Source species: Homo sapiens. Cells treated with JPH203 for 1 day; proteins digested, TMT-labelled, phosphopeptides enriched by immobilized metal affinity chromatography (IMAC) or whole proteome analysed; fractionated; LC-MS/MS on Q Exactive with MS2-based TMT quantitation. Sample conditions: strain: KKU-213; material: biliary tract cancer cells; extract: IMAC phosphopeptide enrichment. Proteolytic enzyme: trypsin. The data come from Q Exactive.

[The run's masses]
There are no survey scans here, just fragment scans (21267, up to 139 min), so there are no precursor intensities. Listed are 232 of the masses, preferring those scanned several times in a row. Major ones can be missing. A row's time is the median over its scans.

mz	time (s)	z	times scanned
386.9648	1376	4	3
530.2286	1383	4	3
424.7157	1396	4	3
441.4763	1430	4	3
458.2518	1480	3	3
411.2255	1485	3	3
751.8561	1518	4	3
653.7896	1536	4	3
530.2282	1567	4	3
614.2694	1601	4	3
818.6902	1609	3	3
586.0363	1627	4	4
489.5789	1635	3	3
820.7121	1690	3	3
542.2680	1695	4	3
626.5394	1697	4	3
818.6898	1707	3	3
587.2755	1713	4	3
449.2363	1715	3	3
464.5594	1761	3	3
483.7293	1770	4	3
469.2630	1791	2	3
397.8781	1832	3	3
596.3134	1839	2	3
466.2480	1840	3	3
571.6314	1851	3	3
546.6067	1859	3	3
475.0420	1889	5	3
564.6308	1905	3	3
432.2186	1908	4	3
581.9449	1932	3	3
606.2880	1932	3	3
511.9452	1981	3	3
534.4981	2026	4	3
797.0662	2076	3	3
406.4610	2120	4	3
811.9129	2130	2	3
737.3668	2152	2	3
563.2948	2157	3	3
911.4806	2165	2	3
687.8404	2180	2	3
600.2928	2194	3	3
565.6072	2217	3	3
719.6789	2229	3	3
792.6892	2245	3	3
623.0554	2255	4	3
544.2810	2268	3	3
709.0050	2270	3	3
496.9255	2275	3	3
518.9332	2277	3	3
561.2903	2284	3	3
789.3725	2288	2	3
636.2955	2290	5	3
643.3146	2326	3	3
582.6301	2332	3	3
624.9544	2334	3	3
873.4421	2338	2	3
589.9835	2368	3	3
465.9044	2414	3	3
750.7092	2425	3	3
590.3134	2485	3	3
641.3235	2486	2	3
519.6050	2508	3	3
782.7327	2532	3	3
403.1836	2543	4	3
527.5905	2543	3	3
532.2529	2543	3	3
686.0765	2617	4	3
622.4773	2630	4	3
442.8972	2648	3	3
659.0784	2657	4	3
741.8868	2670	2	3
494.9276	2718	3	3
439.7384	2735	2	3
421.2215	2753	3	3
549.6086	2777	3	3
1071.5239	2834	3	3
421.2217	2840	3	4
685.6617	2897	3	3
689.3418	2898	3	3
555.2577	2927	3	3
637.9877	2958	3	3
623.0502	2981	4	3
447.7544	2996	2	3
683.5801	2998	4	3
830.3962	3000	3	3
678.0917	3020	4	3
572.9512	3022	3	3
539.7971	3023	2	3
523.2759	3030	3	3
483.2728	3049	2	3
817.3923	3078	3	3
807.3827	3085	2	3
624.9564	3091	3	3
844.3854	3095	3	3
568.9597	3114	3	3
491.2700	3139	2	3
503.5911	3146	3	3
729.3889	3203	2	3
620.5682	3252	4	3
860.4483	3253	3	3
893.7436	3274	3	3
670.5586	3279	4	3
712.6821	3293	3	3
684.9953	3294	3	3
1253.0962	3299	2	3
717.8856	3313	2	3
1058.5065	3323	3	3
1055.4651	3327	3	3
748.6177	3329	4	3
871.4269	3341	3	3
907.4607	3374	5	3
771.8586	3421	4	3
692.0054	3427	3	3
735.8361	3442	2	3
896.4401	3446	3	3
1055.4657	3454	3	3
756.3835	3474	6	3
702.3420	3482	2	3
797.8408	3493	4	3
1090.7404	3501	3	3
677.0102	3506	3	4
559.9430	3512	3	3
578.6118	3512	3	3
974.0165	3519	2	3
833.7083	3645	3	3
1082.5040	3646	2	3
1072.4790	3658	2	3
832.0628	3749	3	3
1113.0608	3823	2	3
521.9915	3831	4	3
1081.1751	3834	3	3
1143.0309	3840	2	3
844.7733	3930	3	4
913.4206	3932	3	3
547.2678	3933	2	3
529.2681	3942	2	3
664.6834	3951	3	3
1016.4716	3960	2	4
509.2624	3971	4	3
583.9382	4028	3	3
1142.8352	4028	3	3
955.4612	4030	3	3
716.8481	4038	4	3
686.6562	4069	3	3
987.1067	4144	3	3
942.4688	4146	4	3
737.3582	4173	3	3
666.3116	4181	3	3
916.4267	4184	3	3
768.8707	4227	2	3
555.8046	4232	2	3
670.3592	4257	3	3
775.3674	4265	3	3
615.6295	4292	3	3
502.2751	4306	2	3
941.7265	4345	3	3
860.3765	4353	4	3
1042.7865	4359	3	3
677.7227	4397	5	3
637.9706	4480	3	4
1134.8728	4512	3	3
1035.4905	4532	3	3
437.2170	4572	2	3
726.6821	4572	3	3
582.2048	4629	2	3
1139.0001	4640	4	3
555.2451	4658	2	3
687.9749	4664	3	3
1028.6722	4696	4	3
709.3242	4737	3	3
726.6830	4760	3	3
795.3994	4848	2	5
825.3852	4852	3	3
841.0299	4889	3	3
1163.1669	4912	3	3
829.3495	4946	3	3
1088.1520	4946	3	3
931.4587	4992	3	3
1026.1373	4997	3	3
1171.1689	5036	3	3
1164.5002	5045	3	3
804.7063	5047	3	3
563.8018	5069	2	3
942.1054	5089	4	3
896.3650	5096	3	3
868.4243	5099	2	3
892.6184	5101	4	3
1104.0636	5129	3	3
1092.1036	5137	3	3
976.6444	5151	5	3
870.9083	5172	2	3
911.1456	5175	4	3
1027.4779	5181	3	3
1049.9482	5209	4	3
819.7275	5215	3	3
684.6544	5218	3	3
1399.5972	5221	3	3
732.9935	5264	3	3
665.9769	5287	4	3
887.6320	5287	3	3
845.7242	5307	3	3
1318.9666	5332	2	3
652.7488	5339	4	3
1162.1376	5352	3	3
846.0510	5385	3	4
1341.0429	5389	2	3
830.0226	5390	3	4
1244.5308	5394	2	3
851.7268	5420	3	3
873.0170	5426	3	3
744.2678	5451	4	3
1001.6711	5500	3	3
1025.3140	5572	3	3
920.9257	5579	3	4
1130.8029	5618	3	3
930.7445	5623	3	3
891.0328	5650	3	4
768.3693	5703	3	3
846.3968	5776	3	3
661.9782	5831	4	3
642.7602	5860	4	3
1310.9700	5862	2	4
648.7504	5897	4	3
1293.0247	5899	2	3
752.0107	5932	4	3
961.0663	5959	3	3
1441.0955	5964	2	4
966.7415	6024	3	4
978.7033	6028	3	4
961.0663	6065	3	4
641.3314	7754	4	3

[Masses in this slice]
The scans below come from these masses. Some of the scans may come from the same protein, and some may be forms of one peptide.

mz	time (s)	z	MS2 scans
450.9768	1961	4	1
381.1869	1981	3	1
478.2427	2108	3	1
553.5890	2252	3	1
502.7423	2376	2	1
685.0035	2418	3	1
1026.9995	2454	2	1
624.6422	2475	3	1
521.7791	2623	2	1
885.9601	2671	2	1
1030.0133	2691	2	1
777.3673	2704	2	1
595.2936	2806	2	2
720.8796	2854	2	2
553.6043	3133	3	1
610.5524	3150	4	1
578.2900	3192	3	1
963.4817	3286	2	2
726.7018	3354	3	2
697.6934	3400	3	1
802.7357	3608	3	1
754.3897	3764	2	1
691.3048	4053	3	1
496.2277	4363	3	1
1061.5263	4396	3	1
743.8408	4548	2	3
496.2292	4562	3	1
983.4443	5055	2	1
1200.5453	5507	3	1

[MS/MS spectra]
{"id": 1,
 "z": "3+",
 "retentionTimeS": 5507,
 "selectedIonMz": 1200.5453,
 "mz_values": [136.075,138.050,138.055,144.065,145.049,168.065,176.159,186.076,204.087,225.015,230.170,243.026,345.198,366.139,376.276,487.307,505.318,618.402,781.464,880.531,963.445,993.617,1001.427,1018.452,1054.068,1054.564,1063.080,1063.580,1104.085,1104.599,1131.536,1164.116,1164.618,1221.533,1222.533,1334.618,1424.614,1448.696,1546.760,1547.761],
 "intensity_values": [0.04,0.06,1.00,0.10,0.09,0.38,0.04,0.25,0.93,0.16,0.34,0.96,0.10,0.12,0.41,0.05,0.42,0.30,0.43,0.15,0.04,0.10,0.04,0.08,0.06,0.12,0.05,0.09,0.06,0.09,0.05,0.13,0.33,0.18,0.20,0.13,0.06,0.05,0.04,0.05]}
Putative peptide: no confident match

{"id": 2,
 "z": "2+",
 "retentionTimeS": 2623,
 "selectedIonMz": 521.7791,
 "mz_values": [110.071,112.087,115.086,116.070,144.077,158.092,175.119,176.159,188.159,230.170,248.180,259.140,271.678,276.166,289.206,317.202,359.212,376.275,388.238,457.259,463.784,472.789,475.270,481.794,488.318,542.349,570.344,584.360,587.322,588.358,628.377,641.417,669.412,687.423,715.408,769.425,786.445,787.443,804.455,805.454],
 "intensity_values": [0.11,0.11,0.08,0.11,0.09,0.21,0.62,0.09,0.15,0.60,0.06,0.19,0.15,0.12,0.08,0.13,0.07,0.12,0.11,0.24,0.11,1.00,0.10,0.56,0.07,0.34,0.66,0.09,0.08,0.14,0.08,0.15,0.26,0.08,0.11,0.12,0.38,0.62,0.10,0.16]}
Putative peptide: (+229.16)-SAS(+79.97)LVTR
Confidence: 0.99
Peak annotations: 175.12: y1 | 276.17: y2 | 488.32: y4 | 317.20: b1 | 388.24: b2 | 158.09: y1-NH3 | 259.14: y2-NH3 | 628.38: y6-H3PO4 | 457.26: b3-H3PO4 | 570.34: b4-H3PO4 | 669.41: b5-H3PO4 | 289.21: a1 | 472.79: precursor-H3PO4^2 | 112.09: imm R-NH3 | 230.17: tag ion

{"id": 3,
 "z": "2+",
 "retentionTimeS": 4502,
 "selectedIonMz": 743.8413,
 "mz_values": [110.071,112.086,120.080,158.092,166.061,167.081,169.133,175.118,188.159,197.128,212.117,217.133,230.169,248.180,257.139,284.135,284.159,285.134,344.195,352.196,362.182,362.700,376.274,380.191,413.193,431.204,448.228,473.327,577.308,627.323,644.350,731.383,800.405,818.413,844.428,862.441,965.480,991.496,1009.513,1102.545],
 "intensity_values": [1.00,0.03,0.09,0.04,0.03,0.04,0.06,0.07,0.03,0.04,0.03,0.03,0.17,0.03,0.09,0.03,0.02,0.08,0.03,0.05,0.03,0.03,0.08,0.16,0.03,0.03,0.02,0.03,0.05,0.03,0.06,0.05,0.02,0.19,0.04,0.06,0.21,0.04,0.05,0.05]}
Putative peptide: (+42.01)-SIHFSS(+79.97)PVFTSR
Confidence: 0.35
Other candidates: (+42.01)-SIHFSSPVFTS(+79.97)R (0.20); (+42.01)-SIHFS(+79.97)SPVFTSR (0.15); (+42.01)-SIHFSSPVFT(+79.97)SR (0.10)
The doubt is over which residue is modified.
Peak annotations (top candidate): 175.12: y1 | 380.19: b3 | 158.09: y1-NH3 | 862.44: y8-H3PO4 | 1009.51: y9-H3PO4 | 362.18: b3-H2O | 352.20: a3 | 169.13: internal PV-CO | 197.13: internal PV | 257.14: internal HF-CO | 285.13: internal HF | 344.20: internal PVF | 110.07: imm H | 112.09: imm R-NH3 | 120.08: imm F

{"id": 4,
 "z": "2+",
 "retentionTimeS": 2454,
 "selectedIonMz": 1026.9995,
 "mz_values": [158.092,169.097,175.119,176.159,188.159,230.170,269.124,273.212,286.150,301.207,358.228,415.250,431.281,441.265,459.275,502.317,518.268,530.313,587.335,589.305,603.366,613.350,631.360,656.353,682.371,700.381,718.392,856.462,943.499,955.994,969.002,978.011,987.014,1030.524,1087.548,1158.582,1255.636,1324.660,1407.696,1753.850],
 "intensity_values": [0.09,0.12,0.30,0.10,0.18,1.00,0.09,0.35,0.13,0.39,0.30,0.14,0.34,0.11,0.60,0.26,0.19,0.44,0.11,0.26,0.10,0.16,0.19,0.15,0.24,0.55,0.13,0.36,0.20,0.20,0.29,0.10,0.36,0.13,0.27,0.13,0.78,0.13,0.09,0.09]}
Putative peptide: (+229.16)-AGTATS(+79.97)PAGSSPAVAGGTQR
Confidence: 0.99
Peak annotations: 175.12: y1 | 518.27: y5 | 589.31: y6 | 856.46: y9 | 943.50: y10 | 1030.52: y11 | 1087.55: y12 | 1158.58: y13 | 1255.64: y14 | 301.21: b1 | 358.23: b2 | 459.28: b3 | 530.31: b4 | 631.36: b5 | 158.09: y1-NH3 | 286.15: y2-NH3 | 1324.66: y15-H3PO4 | 441.27: b3-H2O | 613.35: b5-H2O | 700.38: b6-H3PO4 | 273.21: a1 | 431.28: a3 | 502.32: a4 | 603.37: a5 | 978.01: precursor-H3PO4^2 | 169.10: internal PA | 230.17: tag ion

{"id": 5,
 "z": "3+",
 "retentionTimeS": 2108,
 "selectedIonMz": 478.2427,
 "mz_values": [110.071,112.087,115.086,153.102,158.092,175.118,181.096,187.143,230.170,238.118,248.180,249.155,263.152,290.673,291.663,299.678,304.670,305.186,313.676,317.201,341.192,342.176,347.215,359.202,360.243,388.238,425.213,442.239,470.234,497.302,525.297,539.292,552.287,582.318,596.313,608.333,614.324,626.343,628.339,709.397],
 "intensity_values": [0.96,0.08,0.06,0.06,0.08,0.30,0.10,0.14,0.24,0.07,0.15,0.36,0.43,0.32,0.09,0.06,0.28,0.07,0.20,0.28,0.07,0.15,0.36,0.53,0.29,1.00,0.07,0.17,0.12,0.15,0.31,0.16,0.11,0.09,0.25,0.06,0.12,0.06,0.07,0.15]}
Putative peptide: (+229.16)-SAHTLGPT(+79.97)PSR
Confidence: 0.99
Peak annotations: 175.12: y1 | 359.20: y3 | 317.20: b1 | 388.24: b2 | 525.30: b3 | 263.15: b3^2 | 626.34: b4 | 313.68: b4^2 | 158.09: y1-NH3 | 341.19: y3-H2O | 342.18: y3-NH3 | 442.24: y4-H3PO4 | 539.29: y5-H3PO4 | 596.31: y6-H3PO4 | 709.40: y7-H3PO4 | 608.33: b4-H2O | 304.67: b4-H2O^2 | 360.24: a2 | 497.30: a3 | 110.07: imm H | 112.09: imm R-NH3 | 230.17: tag ion

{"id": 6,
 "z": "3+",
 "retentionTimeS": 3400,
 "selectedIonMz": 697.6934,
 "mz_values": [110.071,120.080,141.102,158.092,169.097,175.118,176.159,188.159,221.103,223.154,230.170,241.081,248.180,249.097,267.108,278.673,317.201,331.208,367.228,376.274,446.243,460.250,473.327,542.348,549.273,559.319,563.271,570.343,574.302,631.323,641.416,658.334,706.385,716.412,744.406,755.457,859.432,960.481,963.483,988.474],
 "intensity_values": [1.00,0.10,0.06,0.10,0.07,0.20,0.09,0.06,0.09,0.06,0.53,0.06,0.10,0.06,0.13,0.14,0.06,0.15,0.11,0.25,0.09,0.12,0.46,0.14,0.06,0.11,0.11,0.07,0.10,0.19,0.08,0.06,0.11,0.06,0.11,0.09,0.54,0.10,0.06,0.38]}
Putative peptide: (+229.16)-SEQGLDEHINVS(+79.97)PK(+229.16)
Confidence: 0.99
Peak annotations: 376.27: y1 | 473.33: y2 | 549.27: y12^3 | 317.20: b1 | 446.24: b2 | 574.30: b3 | 631.32: b4 | 744.41: b5 | 859.43: b6 | 988.47: b7 | 563.27: b8^2 | 542.35: y3-H3PO4 | 641.42: y4-H3PO4 | 755.46: y5-H3PO4 | 716.41: a5 | 960.48: a7 | 249.10: internal EH-H2O | 267.11: internal EH | 110.07: imm H | 230.17: tag ion

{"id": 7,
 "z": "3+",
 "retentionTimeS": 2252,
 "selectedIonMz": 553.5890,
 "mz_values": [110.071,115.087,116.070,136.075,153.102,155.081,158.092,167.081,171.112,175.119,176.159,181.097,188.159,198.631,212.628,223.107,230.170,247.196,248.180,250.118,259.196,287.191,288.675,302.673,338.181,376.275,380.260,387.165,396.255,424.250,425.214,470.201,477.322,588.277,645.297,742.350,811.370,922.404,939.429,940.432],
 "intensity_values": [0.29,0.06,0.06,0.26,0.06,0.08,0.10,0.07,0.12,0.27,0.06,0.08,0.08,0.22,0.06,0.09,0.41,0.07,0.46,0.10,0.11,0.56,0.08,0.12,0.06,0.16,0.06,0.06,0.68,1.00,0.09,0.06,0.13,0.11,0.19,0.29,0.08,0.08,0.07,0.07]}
Putative peptide: (+229.16)-GHPTQS(+79.97)PGYSYR
Confidence: 0.75
Other candidates: (+229.16)-GHPT(+79.97)QSPGYSYR (0.25)
The doubt is over which residue is modified.
Peak annotations (top candidate): 175.12: y1 | 338.18: y2 | 425.21: y3 | 588.28: y4 | 645.30: y5 | 742.35: y6 | 287.19: b1 | 424.25: b2 | 212.63: b2^2 | 158.09: y1-NH3 | 811.37: y7-H3PO4 | 939.43: y8-H3PO4 | 302.67: b4-H2O^2 | 259.20: a1 | 396.26: a2 | 155.08: internal PG | 110.07: imm H | 136.08: imm Y | 230.17: tag ion | 940.43: y8-H3PO4 M+1

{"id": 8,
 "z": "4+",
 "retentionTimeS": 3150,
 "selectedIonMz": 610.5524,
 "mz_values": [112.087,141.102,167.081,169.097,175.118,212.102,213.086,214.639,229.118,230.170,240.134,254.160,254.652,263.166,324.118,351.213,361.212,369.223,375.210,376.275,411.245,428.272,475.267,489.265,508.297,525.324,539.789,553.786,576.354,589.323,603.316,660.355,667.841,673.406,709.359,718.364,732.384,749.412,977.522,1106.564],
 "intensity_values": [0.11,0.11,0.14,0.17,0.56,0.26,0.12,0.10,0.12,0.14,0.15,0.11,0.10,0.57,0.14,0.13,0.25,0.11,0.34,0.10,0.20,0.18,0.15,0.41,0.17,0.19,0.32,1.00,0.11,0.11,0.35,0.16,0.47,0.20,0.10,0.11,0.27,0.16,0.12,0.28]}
Putative peptide: (+229.16)-RSFEVEEVETPNST(+79.97)PPRR
Confidence: 0.80
Other candidates: (+229.16)-RSFEVEEVETPNS(+79.97)TPPRR (0.10); (+229.16)-RSFEVEEVET(+79.97)PNSTPPRR (0.05)
The doubt is over which residue is modified.
Peak annotations (top candidate): 175.12: y1 | 428.27: y3 | 214.64: y3^2 | 525.32: y4 | 263.17: y4^2 | 749.41: b4 | 375.21: b4^2 | 977.52: b6 | 489.27: b6^2 | 1106.56: b7 | 553.79: b7^2 | 603.32: b8^2 | 667.84: b9^2 | 718.36: b10^2 | 411.25: y3-NH3 | 508.30: y4-NH3 | 254.65: y4-NH3^2 | 732.38: b4-NH3 | 709.36: b10-H2O^2 | 212.10: internal PN | 229.12: internal EV | 254.16: internal PR | 351.21: internal PPR | 112.09: imm R-NH3 | 230.17: tag ion

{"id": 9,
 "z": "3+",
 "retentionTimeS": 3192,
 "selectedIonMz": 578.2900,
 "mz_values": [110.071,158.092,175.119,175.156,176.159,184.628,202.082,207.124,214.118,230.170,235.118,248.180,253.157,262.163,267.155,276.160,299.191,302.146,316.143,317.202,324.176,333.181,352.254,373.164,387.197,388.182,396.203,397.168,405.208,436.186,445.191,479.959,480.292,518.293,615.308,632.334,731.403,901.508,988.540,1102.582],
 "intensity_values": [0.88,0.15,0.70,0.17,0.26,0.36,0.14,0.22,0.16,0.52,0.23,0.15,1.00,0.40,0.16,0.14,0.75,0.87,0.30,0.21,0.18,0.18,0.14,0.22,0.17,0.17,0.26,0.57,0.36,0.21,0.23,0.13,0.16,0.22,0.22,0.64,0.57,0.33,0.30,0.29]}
Putative peptide: (+229.16)-S(+79.97)PHNSGLVNLTER
Confidence: 0.99
Peak annotations: 175.12: y1 | 405.21: y3 | 518.29: y4 | 632.33: y5 | 731.40: y6 | 901.51: y8 | 988.54: y9 | 1102.58: y10 | 397.17: b1 | 316.14: b3^2 | 373.16: b4^2 | 445.19: b6^2 | 158.09: y1-NH3 | 387.20: y3-H2O | 388.18: y3-NH3 | 615.31: y5-NH3 | 267.16: b3-H3PO4^2 | 324.18: b4-H3PO4^2 | 396.20: b6-H3PO4^2 | 436.19: b6-H2O^2 | 202.08: internal NS | 207.12: internal PH-CO | 214.12: internal VN | 235.12: internal PH | 110.07: imm H | 230.17: tag ion

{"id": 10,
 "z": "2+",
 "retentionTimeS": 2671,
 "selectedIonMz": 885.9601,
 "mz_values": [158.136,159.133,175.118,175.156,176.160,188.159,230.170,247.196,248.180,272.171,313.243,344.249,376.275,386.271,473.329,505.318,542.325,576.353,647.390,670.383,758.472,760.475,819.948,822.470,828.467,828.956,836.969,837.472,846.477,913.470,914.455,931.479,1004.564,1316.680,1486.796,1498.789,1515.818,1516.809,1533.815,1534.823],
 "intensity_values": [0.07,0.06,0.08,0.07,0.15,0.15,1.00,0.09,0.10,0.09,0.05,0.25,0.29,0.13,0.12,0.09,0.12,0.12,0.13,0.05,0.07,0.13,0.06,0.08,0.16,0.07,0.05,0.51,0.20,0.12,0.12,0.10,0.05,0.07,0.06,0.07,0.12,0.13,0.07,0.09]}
Putative peptide: (+229.16)-RSS(+79.97)QAGDIAAEK(+229.16)
Confidence: 0.60
Other candidates: (+229.16)-RS(+79.97)SQAGDIAAEK(+229.16) (0.40)
The doubt is over which residue is modified.
Peak annotations (top candidate): 376.28: y1 | 505.32: y2 | 576.35: y3 | 647.39: y4 | 760.48: y5 | 386.27: b1 | 542.33: b3-H3PO4 | 670.38: b4-H3PO4 | 913.47: b7-H3PO4 | 836.97: precursor-H3PO4^2 | 230.17: tag ion

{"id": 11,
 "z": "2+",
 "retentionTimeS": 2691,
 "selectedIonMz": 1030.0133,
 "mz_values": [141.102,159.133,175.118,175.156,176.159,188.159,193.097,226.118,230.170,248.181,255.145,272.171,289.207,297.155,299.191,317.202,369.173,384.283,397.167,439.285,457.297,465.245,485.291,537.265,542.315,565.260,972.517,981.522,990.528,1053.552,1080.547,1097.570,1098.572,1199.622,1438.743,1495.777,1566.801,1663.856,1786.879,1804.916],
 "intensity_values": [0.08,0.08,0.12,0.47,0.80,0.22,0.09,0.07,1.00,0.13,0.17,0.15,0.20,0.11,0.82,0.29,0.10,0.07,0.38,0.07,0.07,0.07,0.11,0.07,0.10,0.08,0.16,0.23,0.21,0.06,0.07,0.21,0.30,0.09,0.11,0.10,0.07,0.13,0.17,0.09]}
Putative peptide: (+229.16)-SPAGPAAT(+79.97)PAQAQAASTPR
Confidence: 0.85
Other candidates: (+229.16)-S(+79.97)PAGPAATPAQAQAASTPR (0.05)
The doubt is over which residue is modified.
Peak annotations (top candidate): 175.12: y1 | 272.17: y2 | 465.25: y9^2 | 1097.57: y11 | 317.20: b1 | 485.29: b3 | 542.32: b4 | 255.15: y2-NH3 | 1080.55: y11-NH3 | 289.21: a1 | 457.30: a3 | 230.17: tag ion

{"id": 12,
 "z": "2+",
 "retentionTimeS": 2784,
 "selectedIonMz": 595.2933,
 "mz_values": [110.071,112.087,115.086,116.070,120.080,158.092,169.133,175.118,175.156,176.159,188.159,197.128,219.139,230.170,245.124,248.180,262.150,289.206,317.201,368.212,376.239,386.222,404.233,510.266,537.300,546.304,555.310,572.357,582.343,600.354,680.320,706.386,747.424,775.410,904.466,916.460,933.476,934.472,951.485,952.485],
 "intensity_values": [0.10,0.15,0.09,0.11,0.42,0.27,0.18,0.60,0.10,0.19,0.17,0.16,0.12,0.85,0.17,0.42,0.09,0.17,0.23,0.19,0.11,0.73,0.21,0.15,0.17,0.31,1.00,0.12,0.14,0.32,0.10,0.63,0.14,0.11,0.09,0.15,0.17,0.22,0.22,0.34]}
Putative peptide: (+229.16)-SS(+79.97)PVFTSR
Confidence: 0.99
Peak annotations: 175.12: y1 | 262.15: y2 | 510.27: y4 | 706.39: y6 | 317.20: b1 | 680.32: b4 | 158.09: y1-NH3 | 245.12: y2-NH3 | 775.41: y7-H3PO4 | 386.22: b2-H3PO4 | 582.34: b4-H3PO4 | 289.21: a1 | 546.30: precursor-H3PO4^2 | 169.13: internal PV-CO | 197.13: internal PV | 112.09: imm R-NH3 | 120.08: imm F | 230.17: tag ion

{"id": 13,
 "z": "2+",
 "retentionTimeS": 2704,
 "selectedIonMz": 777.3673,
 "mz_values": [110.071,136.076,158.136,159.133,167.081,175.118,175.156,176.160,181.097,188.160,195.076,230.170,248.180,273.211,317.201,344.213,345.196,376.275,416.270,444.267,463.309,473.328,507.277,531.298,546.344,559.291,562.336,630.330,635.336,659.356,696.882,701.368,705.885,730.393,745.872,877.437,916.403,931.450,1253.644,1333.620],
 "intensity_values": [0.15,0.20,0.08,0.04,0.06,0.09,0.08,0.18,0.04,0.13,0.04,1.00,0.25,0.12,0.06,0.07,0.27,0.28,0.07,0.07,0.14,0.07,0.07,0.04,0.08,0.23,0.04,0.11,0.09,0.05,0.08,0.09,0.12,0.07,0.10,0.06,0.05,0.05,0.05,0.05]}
Putative peptide: (+229.16)-DVDAAY(+79.97)M(+15.99)SK(+229.16)
Confidence: 0.95
Peak annotations: 376.28: y1 | 463.31: y2 | 345.20: b1 | 444.27: b2 | 559.29: b3 | 630.33: b4 | 701.37: b5 | 546.34: y3-CH4SO | 931.45: y6-CH4SO | 317.20: a1 | 416.27: a2 | 531.30: a3 | 136.08: imm Y | 230.17: tag ion

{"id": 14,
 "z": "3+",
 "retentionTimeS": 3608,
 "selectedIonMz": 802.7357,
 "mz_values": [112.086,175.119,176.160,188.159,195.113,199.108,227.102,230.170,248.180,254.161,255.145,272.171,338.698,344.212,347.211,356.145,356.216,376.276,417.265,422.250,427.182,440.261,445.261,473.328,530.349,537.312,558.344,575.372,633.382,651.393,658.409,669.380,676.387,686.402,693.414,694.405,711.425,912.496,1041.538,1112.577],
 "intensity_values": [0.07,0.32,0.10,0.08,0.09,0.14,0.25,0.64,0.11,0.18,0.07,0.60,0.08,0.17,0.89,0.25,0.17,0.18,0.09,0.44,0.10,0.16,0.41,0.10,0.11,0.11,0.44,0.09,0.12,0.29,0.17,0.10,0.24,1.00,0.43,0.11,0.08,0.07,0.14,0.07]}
Putative peptide: (+229.16)-NTLQPEEALSTSDPRVS(+79.97)PR
Confidence: 0.95
Peak annotations: 175.12: y1 | 272.17: y2 | 344.21: b1 | 445.26: b2 | 558.34: b3 | 686.40: b4 | 912.50: b6 | 1041.54: b7 | 1112.58: b8 | 254.16: y2-H2O | 255.15: y2-NH3 | 440.26: y4-H3PO4 | 693.41: y6-H3PO4 | 347.21: y6-H3PO4^2 | 669.38: b4-NH3 | 417.27: a2 | 530.35: a3 | 658.41: a4 | 199.11: internal PE-CO | 227.10: internal PE | 356.15: internal PEE | 427.18: internal PEEA | 112.09: imm R-NH3 | 230.17: tag ion

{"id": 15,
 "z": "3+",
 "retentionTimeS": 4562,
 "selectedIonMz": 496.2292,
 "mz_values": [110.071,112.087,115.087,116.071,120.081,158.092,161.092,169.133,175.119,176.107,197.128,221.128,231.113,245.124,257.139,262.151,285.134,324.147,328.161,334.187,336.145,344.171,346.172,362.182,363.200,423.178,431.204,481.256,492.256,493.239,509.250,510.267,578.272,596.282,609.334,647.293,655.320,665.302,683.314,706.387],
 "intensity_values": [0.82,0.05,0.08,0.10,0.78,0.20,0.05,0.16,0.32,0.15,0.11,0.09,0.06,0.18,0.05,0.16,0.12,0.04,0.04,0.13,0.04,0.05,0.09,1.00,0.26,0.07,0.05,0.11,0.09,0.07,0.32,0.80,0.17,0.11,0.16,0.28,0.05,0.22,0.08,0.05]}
Relative to scan 12, the neutral mass is about 297.09 Da heavier. Shared peaks include that scan's y1, y2, y4 and y6.
Putative peptide: (+42.01)-S(+79.97)IHFSSPVFTSR
Confidence: 0.85
Other candidates: (+42.01)-SIHFSS(+79.97)PVFTSR (0.05)
The doubt is over which residue is modified.
Peak annotations (top candidate): 175.12: y1 | 262.15: y2 | 363.20: y3 | 510.27: y4 | 609.33: y5 | 706.39: y6 | 158.09: y1-NH3 | 245.12: y2-NH3 | 346.17: y3-NH3 | 492.26: y4-H2O | 493.24: y4-NH3 | 362.18: b3-H3PO4 | 509.25: b4-H3PO4 | 596.28: b5-H3PO4 | 683.31: b6-H3PO4 | 169.13: internal PV-CO | 197.13: internal PV | 257.14: internal HF-CO | 285.13: internal HF | 110.07: imm H | 112.09: imm R-NH3 | 120.08: imm F

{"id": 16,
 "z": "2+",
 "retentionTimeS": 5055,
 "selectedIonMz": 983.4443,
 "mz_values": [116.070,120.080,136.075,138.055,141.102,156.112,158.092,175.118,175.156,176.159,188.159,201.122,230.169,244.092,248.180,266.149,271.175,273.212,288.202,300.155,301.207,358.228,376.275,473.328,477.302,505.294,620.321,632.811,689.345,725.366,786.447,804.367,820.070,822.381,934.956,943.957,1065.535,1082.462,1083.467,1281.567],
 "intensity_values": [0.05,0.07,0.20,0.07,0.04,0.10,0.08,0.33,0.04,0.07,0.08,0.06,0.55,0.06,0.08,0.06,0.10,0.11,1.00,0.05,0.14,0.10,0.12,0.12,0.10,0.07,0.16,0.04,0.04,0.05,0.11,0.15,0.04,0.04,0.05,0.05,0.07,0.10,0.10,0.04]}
Putative peptide: (+229.16)-AGFDS(+79.97)DYDQALADIR
Confidence: 0.95
Peak annotations: 175.12: y1 | 288.20: y2 | 786.45: y7 | 301.21: b1 | 358.23: b2 | 505.29: b3 | 620.32: b4 | 158.09: y1-NH3 | 271.18: y2-NH3 | 689.35: b5-H3PO4 | 804.37: b6-H3PO4 | 1082.46: b8-H3PO4 | 273.21: a1 | 477.30: a3 | 244.09: internal DQ | 300.16: internal LAD | 120.08: imm F | 136.08: imm Y | 230.17: tag ion | 1083.47: b8-H3PO4 M+1

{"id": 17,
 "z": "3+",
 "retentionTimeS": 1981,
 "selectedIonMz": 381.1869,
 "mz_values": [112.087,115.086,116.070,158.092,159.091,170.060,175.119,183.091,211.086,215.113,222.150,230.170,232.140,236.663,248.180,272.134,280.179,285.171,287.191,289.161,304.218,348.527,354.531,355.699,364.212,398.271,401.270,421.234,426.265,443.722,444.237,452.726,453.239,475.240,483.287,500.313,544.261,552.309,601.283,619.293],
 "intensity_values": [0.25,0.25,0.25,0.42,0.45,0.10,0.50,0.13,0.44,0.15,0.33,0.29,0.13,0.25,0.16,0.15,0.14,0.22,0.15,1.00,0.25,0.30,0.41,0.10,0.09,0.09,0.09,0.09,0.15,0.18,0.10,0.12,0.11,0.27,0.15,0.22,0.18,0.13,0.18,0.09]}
Putative peptide: (+229.16)-GRGS(+79.97)WGGR
Confidence: 0.99
Peak annotations: 175.12: y1 | 232.14: y2 | 289.16: y3 | 475.24: y4 | 287.19: b1 | 222.15: b2^2 | 500.31: b3 | 158.09: y1-NH3 | 215.11: y2-NH3 | 272.13: y3-NH3 | 544.26: y5-H3PO4 | 601.28: y6-H3PO4 | 426.27: b2-NH3 | 483.29: b3-NH3 | 285.17: b4-H3PO4^2 | 348.53: precursor-H3PO4^3 | 112.09: imm R-NH3 | 159.09: imm W | 230.17: tag ion

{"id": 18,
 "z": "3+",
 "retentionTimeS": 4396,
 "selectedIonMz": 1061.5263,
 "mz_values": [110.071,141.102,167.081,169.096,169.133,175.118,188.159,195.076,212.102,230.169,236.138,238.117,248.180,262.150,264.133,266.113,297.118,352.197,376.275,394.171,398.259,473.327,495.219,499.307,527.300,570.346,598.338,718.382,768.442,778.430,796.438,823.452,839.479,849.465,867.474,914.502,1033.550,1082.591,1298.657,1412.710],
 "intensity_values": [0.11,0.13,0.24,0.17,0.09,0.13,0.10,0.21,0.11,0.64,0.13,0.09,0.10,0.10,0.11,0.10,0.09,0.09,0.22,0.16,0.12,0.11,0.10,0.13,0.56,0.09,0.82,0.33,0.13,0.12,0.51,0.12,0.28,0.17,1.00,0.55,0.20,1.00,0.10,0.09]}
Putative peptide: (+229.16)-PAEAPTAPS(+79.97)PAQTLENSEPAPVSQLQSR
Confidence: 0.85
Other candidates: something unlisted (0.15)
Peak annotations: 175.12: y1 | 262.15: y2 | 718.38: y6 | 914.50: y8 | 1082.59: y10 | 1298.66: y12 | 1412.71: y13 | 398.26: b2 | 527.30: b3 | 598.34: b4 | 796.44: b6 | 867.47: b7 | 778.43: b6-H2O | 849.47: b7-H2O | 1033.55: b9-H3PO4 | 499.31: a3 | 570.35: a4 | 768.44: a6 | 839.48: a7 | 141.10: internal AP-CO | 169.10: internal AP | 230.17: tag ion

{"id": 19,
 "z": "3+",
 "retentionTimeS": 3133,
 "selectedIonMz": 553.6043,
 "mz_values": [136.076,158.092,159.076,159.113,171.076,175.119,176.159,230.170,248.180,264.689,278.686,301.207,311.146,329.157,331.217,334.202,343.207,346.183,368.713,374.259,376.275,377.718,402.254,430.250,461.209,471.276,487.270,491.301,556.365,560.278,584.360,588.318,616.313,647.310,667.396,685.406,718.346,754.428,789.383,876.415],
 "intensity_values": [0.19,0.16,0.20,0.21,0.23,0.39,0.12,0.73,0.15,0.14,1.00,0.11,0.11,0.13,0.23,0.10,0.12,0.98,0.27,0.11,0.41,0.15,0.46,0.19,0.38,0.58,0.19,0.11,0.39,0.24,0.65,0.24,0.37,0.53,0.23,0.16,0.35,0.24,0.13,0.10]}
Putative peptide: (+229.16)-TAS(+79.97)LTSAASVDGNR
Confidence: 0.95
Peak annotations: 175.12: y1 | 346.18: y3 | 461.21: y4 | 560.28: y5 | 647.31: y6 | 718.35: y7 | 789.38: y8 | 876.42: y9 | 331.22: b1 | 402.25: b2 | 158.09: y1-NH3 | 329.16: y3-NH3 | 471.28: b3-H3PO4 | 584.36: b4-H3PO4 | 685.41: b5-H3PO4 | 374.26: a2 | 159.08: internal SA | 230.17: tag ion

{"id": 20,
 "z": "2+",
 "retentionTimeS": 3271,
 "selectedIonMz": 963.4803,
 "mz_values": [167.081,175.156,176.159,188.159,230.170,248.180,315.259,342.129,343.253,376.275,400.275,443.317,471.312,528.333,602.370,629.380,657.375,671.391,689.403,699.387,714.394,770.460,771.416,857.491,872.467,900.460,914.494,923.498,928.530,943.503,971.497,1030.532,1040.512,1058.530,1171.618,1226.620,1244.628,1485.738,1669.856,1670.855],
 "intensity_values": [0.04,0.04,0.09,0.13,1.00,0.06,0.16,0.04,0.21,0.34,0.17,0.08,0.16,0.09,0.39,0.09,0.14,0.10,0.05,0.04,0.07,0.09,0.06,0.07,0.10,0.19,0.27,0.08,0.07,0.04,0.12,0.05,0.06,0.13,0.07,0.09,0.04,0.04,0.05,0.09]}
Putative peptide: (+229.16)-LGAGEGGEASVS(+79.97)PEK(+229.16)
Confidence: 0.98
Peak annotations: 376.28: y1 | 602.37: y3 | 343.25: b1 | 400.28: b2 | 471.31: b3 | 528.33: b4 | 657.38: b5 | 714.39: b6 | 771.42: b7 | 900.46: b8 | 971.50: b9 | 1058.53: b10 | 671.39: y4-H3PO4 | 770.46: y5-H3PO4 | 857.49: y6-H3PO4 | 928.53: y7-H3PO4 | 1171.62: y10-H3PO4 | 1485.74: y14-H3PO4 | 1040.51: b10-H2O | 1226.62: b12-H3PO4 | 315.26: a1 | 443.32: a3 | 629.38: a5 | 872.47: a8 | 943.50: a9 | 1030.53: a10 | 914.49: precursor-H3PO4^2 | 230.17: tag ion

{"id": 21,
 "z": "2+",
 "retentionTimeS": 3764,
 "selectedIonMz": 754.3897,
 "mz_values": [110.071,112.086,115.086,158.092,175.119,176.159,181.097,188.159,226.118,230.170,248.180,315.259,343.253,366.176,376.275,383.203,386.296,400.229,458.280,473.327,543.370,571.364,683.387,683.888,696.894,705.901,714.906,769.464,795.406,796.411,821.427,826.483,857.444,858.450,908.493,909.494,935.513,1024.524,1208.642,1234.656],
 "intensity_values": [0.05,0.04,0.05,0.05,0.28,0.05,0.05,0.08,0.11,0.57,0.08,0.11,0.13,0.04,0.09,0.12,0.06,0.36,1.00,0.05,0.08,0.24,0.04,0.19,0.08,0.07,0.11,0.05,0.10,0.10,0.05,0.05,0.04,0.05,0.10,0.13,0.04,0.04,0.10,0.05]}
Putative peptide: (+229.16)-LDIPTGTT(+79.97)PQR
Confidence: 0.90
Other candidates: (+229.16)-LDIPTGT(+79.97)TPQR (0.10)
The doubt is over which residue is modified.
Peak annotations (top candidate): 175.12: y1 | 400.23: y3 | 343.25: b1 | 458.28: b2 | 571.36: b3 | 769.46: b5 | 826.48: b6 | 158.09: y1-NH3 | 383.20: y3-NH3 | 315.26: a1 | 543.37: a3 | 226.12: internal PQ | 112.09: imm R-NH3 | 230.17: tag ion

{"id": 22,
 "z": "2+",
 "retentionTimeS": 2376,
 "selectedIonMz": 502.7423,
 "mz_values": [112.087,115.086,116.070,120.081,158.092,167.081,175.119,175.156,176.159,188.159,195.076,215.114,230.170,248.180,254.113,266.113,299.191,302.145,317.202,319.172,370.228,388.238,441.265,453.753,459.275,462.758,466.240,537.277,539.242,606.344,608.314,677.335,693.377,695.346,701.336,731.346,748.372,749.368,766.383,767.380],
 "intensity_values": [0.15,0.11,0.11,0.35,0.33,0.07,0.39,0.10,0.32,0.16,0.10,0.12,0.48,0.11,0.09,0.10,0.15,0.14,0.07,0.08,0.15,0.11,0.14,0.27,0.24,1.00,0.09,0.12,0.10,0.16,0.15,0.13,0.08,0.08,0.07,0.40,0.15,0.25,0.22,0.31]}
Putative peptide: (+229.16)-S(+79.97)AAFSGR
Confidence: 0.99
Peak annotations: 175.12: y1 | 319.17: y3 | 466.24: y4 | 537.28: y5 | 608.31: y6 | 539.24: b3 | 158.09: y1-NH3 | 215.11: y2-NH3 | 302.15: y3-NH3 | 370.23: b2-H3PO4 | 441.27: b3-H3PO4 | 453.75: precursor-H3PO4^2 | 112.09: imm R-NH3 | 120.08: imm F | 230.17: tag ion

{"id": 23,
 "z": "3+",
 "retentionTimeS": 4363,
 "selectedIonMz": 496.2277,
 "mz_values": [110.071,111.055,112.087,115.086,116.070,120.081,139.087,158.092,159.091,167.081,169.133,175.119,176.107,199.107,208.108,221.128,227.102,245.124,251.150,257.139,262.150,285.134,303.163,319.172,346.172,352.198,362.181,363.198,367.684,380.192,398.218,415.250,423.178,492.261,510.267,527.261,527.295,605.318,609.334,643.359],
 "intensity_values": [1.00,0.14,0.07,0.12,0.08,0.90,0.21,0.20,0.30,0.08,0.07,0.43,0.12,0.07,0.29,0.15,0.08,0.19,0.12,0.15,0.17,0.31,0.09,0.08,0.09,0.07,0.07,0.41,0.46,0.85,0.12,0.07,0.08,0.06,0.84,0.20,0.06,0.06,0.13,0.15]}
Same precursor as scan 15, but 3 min earlier. A modification may sit on another residue here, which would move the fragments between the two sites. Recurring here: that scan's y1, y2, y3, y4 and y5.
Putative peptide: (+42.01)-SIHFSS(+79.97)PVFTSR
Confidence: 0.80
Other candidates: (+42.01)-SIHFS(+79.97)SPVFTSR (0.15)
The doubt is over which residue is modified.
Peak annotations (top candidate): 175.12: y1 | 262.15: y2 | 363.20: y3 | 510.27: y4 | 609.33: y5 | 380.19: b3 | 527.26: b4 | 158.09: y1-NH3 | 245.12: y2-NH3 | 346.17: y3-NH3 | 492.26: y4-H2O | 362.18: b3-H2O | 352.20: a3 | 251.15: internal IH | 257.14: internal HF-CO | 285.13: internal HF | 398.22: internal IHF | 110.07: imm H | 112.09: imm R-NH3 | 120.08: imm F

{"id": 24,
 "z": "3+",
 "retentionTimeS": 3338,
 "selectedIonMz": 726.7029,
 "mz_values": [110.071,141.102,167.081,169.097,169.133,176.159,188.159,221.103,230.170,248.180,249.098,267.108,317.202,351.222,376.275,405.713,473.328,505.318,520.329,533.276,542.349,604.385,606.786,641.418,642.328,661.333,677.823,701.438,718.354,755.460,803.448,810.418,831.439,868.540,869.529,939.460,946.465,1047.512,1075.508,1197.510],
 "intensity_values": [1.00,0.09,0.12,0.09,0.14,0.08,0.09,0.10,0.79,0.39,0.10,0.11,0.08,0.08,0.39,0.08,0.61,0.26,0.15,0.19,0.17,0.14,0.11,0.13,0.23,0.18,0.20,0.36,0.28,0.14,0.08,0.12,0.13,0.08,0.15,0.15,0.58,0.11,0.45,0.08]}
Relative to scan 6, the neutral mass is about 87.03 Da heavier. Shared peaks include that scan's b1, y1 and y2. Shifted by that mass: that scan's b2 to 533.28 (b3 here), b3 to 661.33 (b4 here), b4 to 718.35 (b5 here), b5 to 831.44 (b6 here), b6 to 946.47 (b7 here).
Putative peptide: (+229.16)-SSEQGLDEHINVS(+79.97)PK(+229.16)
Confidence: 0.99
Peak annotations: 376.28: y1 | 473.33: y2 | 317.20: b1 | 533.28: b3 | 661.33: b4 | 718.35: b5 | 831.44: b6 | 946.47: b7 | 1075.51: b8 | 606.79: b9^2 | 542.35: y3-H3PO4 | 641.42: y4-H3PO4 | 755.46: y5-H3PO4 | 868.54: y6-H3PO4 | 803.45: a6 | 1047.51: a8 | 249.10: internal EH-H2O | 267.11: internal EH | 110.07: imm H | 230.17: tag ion

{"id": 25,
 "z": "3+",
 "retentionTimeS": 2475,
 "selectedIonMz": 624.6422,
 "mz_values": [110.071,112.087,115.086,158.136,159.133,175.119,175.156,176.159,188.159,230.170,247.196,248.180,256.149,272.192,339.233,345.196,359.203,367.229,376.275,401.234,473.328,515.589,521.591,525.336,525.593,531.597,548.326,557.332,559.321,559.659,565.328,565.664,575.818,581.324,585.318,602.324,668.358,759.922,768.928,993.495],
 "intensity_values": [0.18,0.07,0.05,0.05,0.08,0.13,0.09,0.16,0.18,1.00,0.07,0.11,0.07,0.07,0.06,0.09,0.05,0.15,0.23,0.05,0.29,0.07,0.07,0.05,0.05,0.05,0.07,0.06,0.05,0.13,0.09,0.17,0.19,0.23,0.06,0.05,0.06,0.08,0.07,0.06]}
Putative peptide: (+229.16)-HVDSLS(+79.97)QRS(+79.97)PK(+229.16)
Confidence: 0.95
Peak annotations: 376.28: y1 | 473.33: y2 | 367.23: b1 | 581.32: b3 | 668.36: b4 | 339.23: a1 | 110.07: imm H | 112.09: imm R-NH3 | 230.17: tag ion

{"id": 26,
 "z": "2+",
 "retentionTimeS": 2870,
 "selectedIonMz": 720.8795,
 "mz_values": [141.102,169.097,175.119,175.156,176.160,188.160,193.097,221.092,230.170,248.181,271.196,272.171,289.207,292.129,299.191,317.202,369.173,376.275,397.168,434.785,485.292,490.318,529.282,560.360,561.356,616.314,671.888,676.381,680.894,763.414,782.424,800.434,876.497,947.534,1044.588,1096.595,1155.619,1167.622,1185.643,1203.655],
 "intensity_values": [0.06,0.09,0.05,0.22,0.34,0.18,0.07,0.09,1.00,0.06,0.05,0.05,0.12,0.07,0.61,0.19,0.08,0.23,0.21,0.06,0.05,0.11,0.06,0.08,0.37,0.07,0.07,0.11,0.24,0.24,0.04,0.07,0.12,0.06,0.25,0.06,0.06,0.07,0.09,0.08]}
Putative peptide: (+229.16)-S(+79.97)PALSDANK(+229.16)
Confidence: 0.99
Peak annotations: 376.28: y1 | 490.32: y2 | 561.36: y3 | 676.38: y4 | 763.41: y5 | 876.50: y6 | 947.53: y7 | 1044.59: y8 | 397.17: b1 | 782.42: b6-H3PO4 | 369.17: a1 | 671.89: precursor-H3PO4^2 | 230.17: tag ion

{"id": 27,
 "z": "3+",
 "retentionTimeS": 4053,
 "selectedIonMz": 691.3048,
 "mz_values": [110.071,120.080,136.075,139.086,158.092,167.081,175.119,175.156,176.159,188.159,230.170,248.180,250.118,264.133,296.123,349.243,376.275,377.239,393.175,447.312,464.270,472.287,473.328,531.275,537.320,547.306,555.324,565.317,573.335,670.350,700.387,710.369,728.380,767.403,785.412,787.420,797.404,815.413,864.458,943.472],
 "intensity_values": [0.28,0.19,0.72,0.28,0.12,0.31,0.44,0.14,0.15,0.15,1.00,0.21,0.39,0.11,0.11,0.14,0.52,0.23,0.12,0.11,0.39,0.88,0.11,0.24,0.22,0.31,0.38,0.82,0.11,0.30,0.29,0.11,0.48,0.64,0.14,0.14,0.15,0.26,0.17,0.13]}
Putative peptide: (+229.16)-FSTYSQS(+79.97)PPDT(+79.97)PSLR
Confidence: 0.99
Peak annotations: 175.12: y1 | 472.29: y4 | 377.24: b1 | 464.27: b2 | 565.32: b3 | 728.38: b4 | 815.41: b5 | 943.47: b6 | 158.09: y1-NH3 | 555.32: y5-H3PO4 | 670.35: y6-H3PO4 | 767.40: y7-H3PO4 | 864.46: y8-H3PO4 | 547.31: b3-H2O | 710.37: b4-H2O | 797.40: b5-H2O | 349.24: a1 | 537.32: a3 | 700.39: a4 | 787.42: a5 | 120.08: imm F | 136.08: imm Y | 230.17: tag ion

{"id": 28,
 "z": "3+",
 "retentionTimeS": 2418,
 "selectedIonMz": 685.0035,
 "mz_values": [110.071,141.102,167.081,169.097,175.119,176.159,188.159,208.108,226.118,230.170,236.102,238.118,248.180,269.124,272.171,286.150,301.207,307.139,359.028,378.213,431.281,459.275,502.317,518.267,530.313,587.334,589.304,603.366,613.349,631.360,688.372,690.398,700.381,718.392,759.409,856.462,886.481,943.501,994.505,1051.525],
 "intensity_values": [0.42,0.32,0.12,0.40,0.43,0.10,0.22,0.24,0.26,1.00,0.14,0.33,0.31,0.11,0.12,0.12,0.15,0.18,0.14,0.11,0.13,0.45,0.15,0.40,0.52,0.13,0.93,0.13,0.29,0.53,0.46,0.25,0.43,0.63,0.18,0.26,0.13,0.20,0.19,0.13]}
The same neutral mass as scan 4, in a different charge state. A modification may sit on another residue here, which would move the fragments between the two sites. Shared peaks include scan 4's b1, b3, b4, b5, y1, y5, y6 and y9.
Putative peptide: (+229.16)-AGTATSPAGSS(+79.97)PAVAGGTQR
Confidence: 0.90
Other candidates: (+229.16)-AGTATSPAGS(+79.97)SPAVAGGTQR (0.10)
The doubt is over which residue is modified.
Peak annotations (top candidate): 175.12: y1 | 518.27: y5 | 589.30: y6 | 688.37: y7 | 759.41: y8 | 856.46: y9 | 301.21: b1 | 459.28: b3 | 530.31: b4 | 631.36: b5 | 718.39: b6 | 886.48: b8 | 943.50: b9 | 286.15: y2-NH3 | 613.35: b5-H2O | 700.38: b6-H2O | 431.28: a3 | 502.32: a4 | 603.37: a5 | 690.40: a6 | 141.10: internal PA-CO | 169.10: internal PA | 226.12: internal PAG | 230.17: tag ion

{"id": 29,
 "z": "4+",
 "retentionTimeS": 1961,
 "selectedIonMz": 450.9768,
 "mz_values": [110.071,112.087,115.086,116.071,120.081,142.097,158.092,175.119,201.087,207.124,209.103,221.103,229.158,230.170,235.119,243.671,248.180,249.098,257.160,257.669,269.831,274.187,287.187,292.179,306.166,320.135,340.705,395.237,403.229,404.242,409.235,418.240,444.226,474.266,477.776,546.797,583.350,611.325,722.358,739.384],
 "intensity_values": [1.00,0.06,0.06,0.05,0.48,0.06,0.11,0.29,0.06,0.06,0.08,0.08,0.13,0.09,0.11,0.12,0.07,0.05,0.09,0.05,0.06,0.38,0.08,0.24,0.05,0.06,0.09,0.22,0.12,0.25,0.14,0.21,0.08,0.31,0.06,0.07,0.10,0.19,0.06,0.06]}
Putative peptide: (+229.16)-ARGS(+79.97)PHFQHAEVR
Confidence: 0.99
Peak annotations: 175.12: y1 | 274.19: y2 | 403.23: y3 | 474.27: y4 | 611.33: y5 | 306.17: y5^2 | 739.38: y6 | 229.16: b2^2 | 257.67: b3^2 | 158.09: y1-NH3 | 257.16: y2-NH3 | 722.36: y6-NH3 | 583.35: b4-H3PO4 | 292.18: b4-H3PO4^2 | 340.71: b5-H3PO4^2 | 409.24: b6-H3PO4^2 | 546.80: b8-H3PO4^2 | 201.09: internal AE | 207.12: internal PH-CO | 209.10: internal HA | 235.12: internal PH | 110.07: imm H | 112.09: imm R-NH3 | 120.08: imm F | 230.17: tag ion

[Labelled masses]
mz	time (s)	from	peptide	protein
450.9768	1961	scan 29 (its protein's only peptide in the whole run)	(+229.16)-ARGS(+79.97)PHFQHAEVR	AMOTL2 (rests on one peptide)
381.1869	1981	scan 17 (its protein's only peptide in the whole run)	(+229.16)-GRGS(+79.97)WGGR	MEPCE (rests on one peptide)
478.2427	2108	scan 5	(+229.16)-SAHTLGPT(+79.97)PSR	TCOF1
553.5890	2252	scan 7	(+229.16)-GHPTQS(+79.97)PGYSYR (site uncertain)	SETD5
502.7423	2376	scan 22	(+229.16)-S(+79.97)AAFSGR	KRT7 (or a close relative)
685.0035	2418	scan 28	(+229.16)-AGTATSPAGSS(+79.97)PAVAGGTQR (site uncertain)	TCOF1
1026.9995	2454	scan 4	(+229.16)-AGTATS(+79.97)PAGSSPAVAGGTQR	TCOF1
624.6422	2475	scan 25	(+229.16)-HVDSLS(+79.97)QRS(+79.97)PK(+229.16)	SEPTIN9
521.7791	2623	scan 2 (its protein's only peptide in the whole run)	(+229.16)-SAS(+79.97)LVTR	TAOK3 (rests on one peptide)
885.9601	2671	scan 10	(+229.16)-RSS(+79.97)QAGDIAAEK(+229.16) (site uncertain)	SETD5
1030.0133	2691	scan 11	(+229.16)-SPAGPAAT(+79.97)PAQAQAASTPR (site uncertain)	TCOF1
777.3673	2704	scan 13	(+229.16)-DVDAAY(+79.97)M(+15.99)SK(+229.16)	KRT7 (or a close relative)
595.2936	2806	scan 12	(+229.16)-SS(+79.97)PVFTSR	KRT7 (or a close relative)
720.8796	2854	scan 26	(+229.16)-S(+79.97)PALSDANK(+229.16)	MSH6
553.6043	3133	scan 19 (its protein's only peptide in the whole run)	(+229.16)-TAS(+79.97)LTSAASVDGNR	NDRG2 (rests on one peptide)
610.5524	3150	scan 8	(+229.16)-RSFEVEEVETPNST(+79.97)PPRR (site uncertain)	SEPTIN9
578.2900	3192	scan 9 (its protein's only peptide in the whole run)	(+229.16)-S(+79.97)PHNSGLVNLTER	ZNF462 (rests on one peptide)
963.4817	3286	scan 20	(+229.16)-LGAGEGGEASVS(+79.97)PEK(+229.16)	TCOF1
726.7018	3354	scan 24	(+229.16)-SSEQGLDEHINVS(+79.97)PK(+229.16)	SCEL
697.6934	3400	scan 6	(+229.16)-SEQGLDEHINVS(+79.97)PK(+229.16)	SCEL
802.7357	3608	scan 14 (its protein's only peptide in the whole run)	(+229.16)-NTLQPEEALSTSDPRVS(+79.97)PR	CARD11 (rests on one peptide)
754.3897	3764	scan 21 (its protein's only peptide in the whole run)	(+229.16)-LDIPTGTT(+79.97)PQR (site uncertain)	KIF11 (rests on one peptide)
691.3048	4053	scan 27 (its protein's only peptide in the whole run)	(+229.16)-FSTYSQS(+79.97)PPDT(+79.97)PSLR	RIPOR1 (rests on one peptide)
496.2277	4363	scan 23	(+42.01)-SIHFSS(+79.97)PVFTSR (site uncertain)	KRT7 (or a close relative)
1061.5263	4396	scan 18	(+229.16)-PAEAPTAPS(+79.97)PAQTLENSEPAPVSQLQSR	SEPTIN9
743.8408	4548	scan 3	(+42.01)-SIHFSS(+79.97)PVFTSR (site uncertain)	KRT7 (or a close relative)
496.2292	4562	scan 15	(+42.01)-S(+79.97)IHFSSPVFTSR (site uncertain)	KRT7 (or a close relative)
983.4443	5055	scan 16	(+229.16)-AGFDS(+79.97)DYDQALADIR	MSH6
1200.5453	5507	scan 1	unlabelled	-

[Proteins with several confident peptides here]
- Scans 3, 12, 13, 15, 22 and 23: 4 peptides of Keratin, type II cytoskeletal 7 (KRT7, P08729). These scans cover residues 2-20 and 200-208 of its 469 residues.
- Scans 4, 5, 11, 20 and 28: 4 peptides of Treacle protein (TCOF1, Q13428). These scans cover residues 669-688, 967-985, 1168-1178 and 1367-1381 of its 1488 residues.
- Scans 6 and 24: 2 peptides of Sciellin (SCEL, O95171). These scans cover residues 463-477 of its 688 residues.
- Scans 7 and 10: 2 peptides of Histone-lysine N-methyltransferase SETD5 (SETD5, Q9C0A6). These scans cover residues 589-600 and 1264-1275 of its 1442 residues.
- Scans 8, 18 and 25: 3 peptides of Septin-9 (SEPTIN9, Q9UHD8). These scans cover residues 29-46, 77-87 and 195-222 of its 586 residues.
- Scans 16 and 26: 2 peptides of DNA mismatch repair protein Msh6 (MSH6, P52701). These scans cover residues 14-22 and 931-945 of its 1360 residues.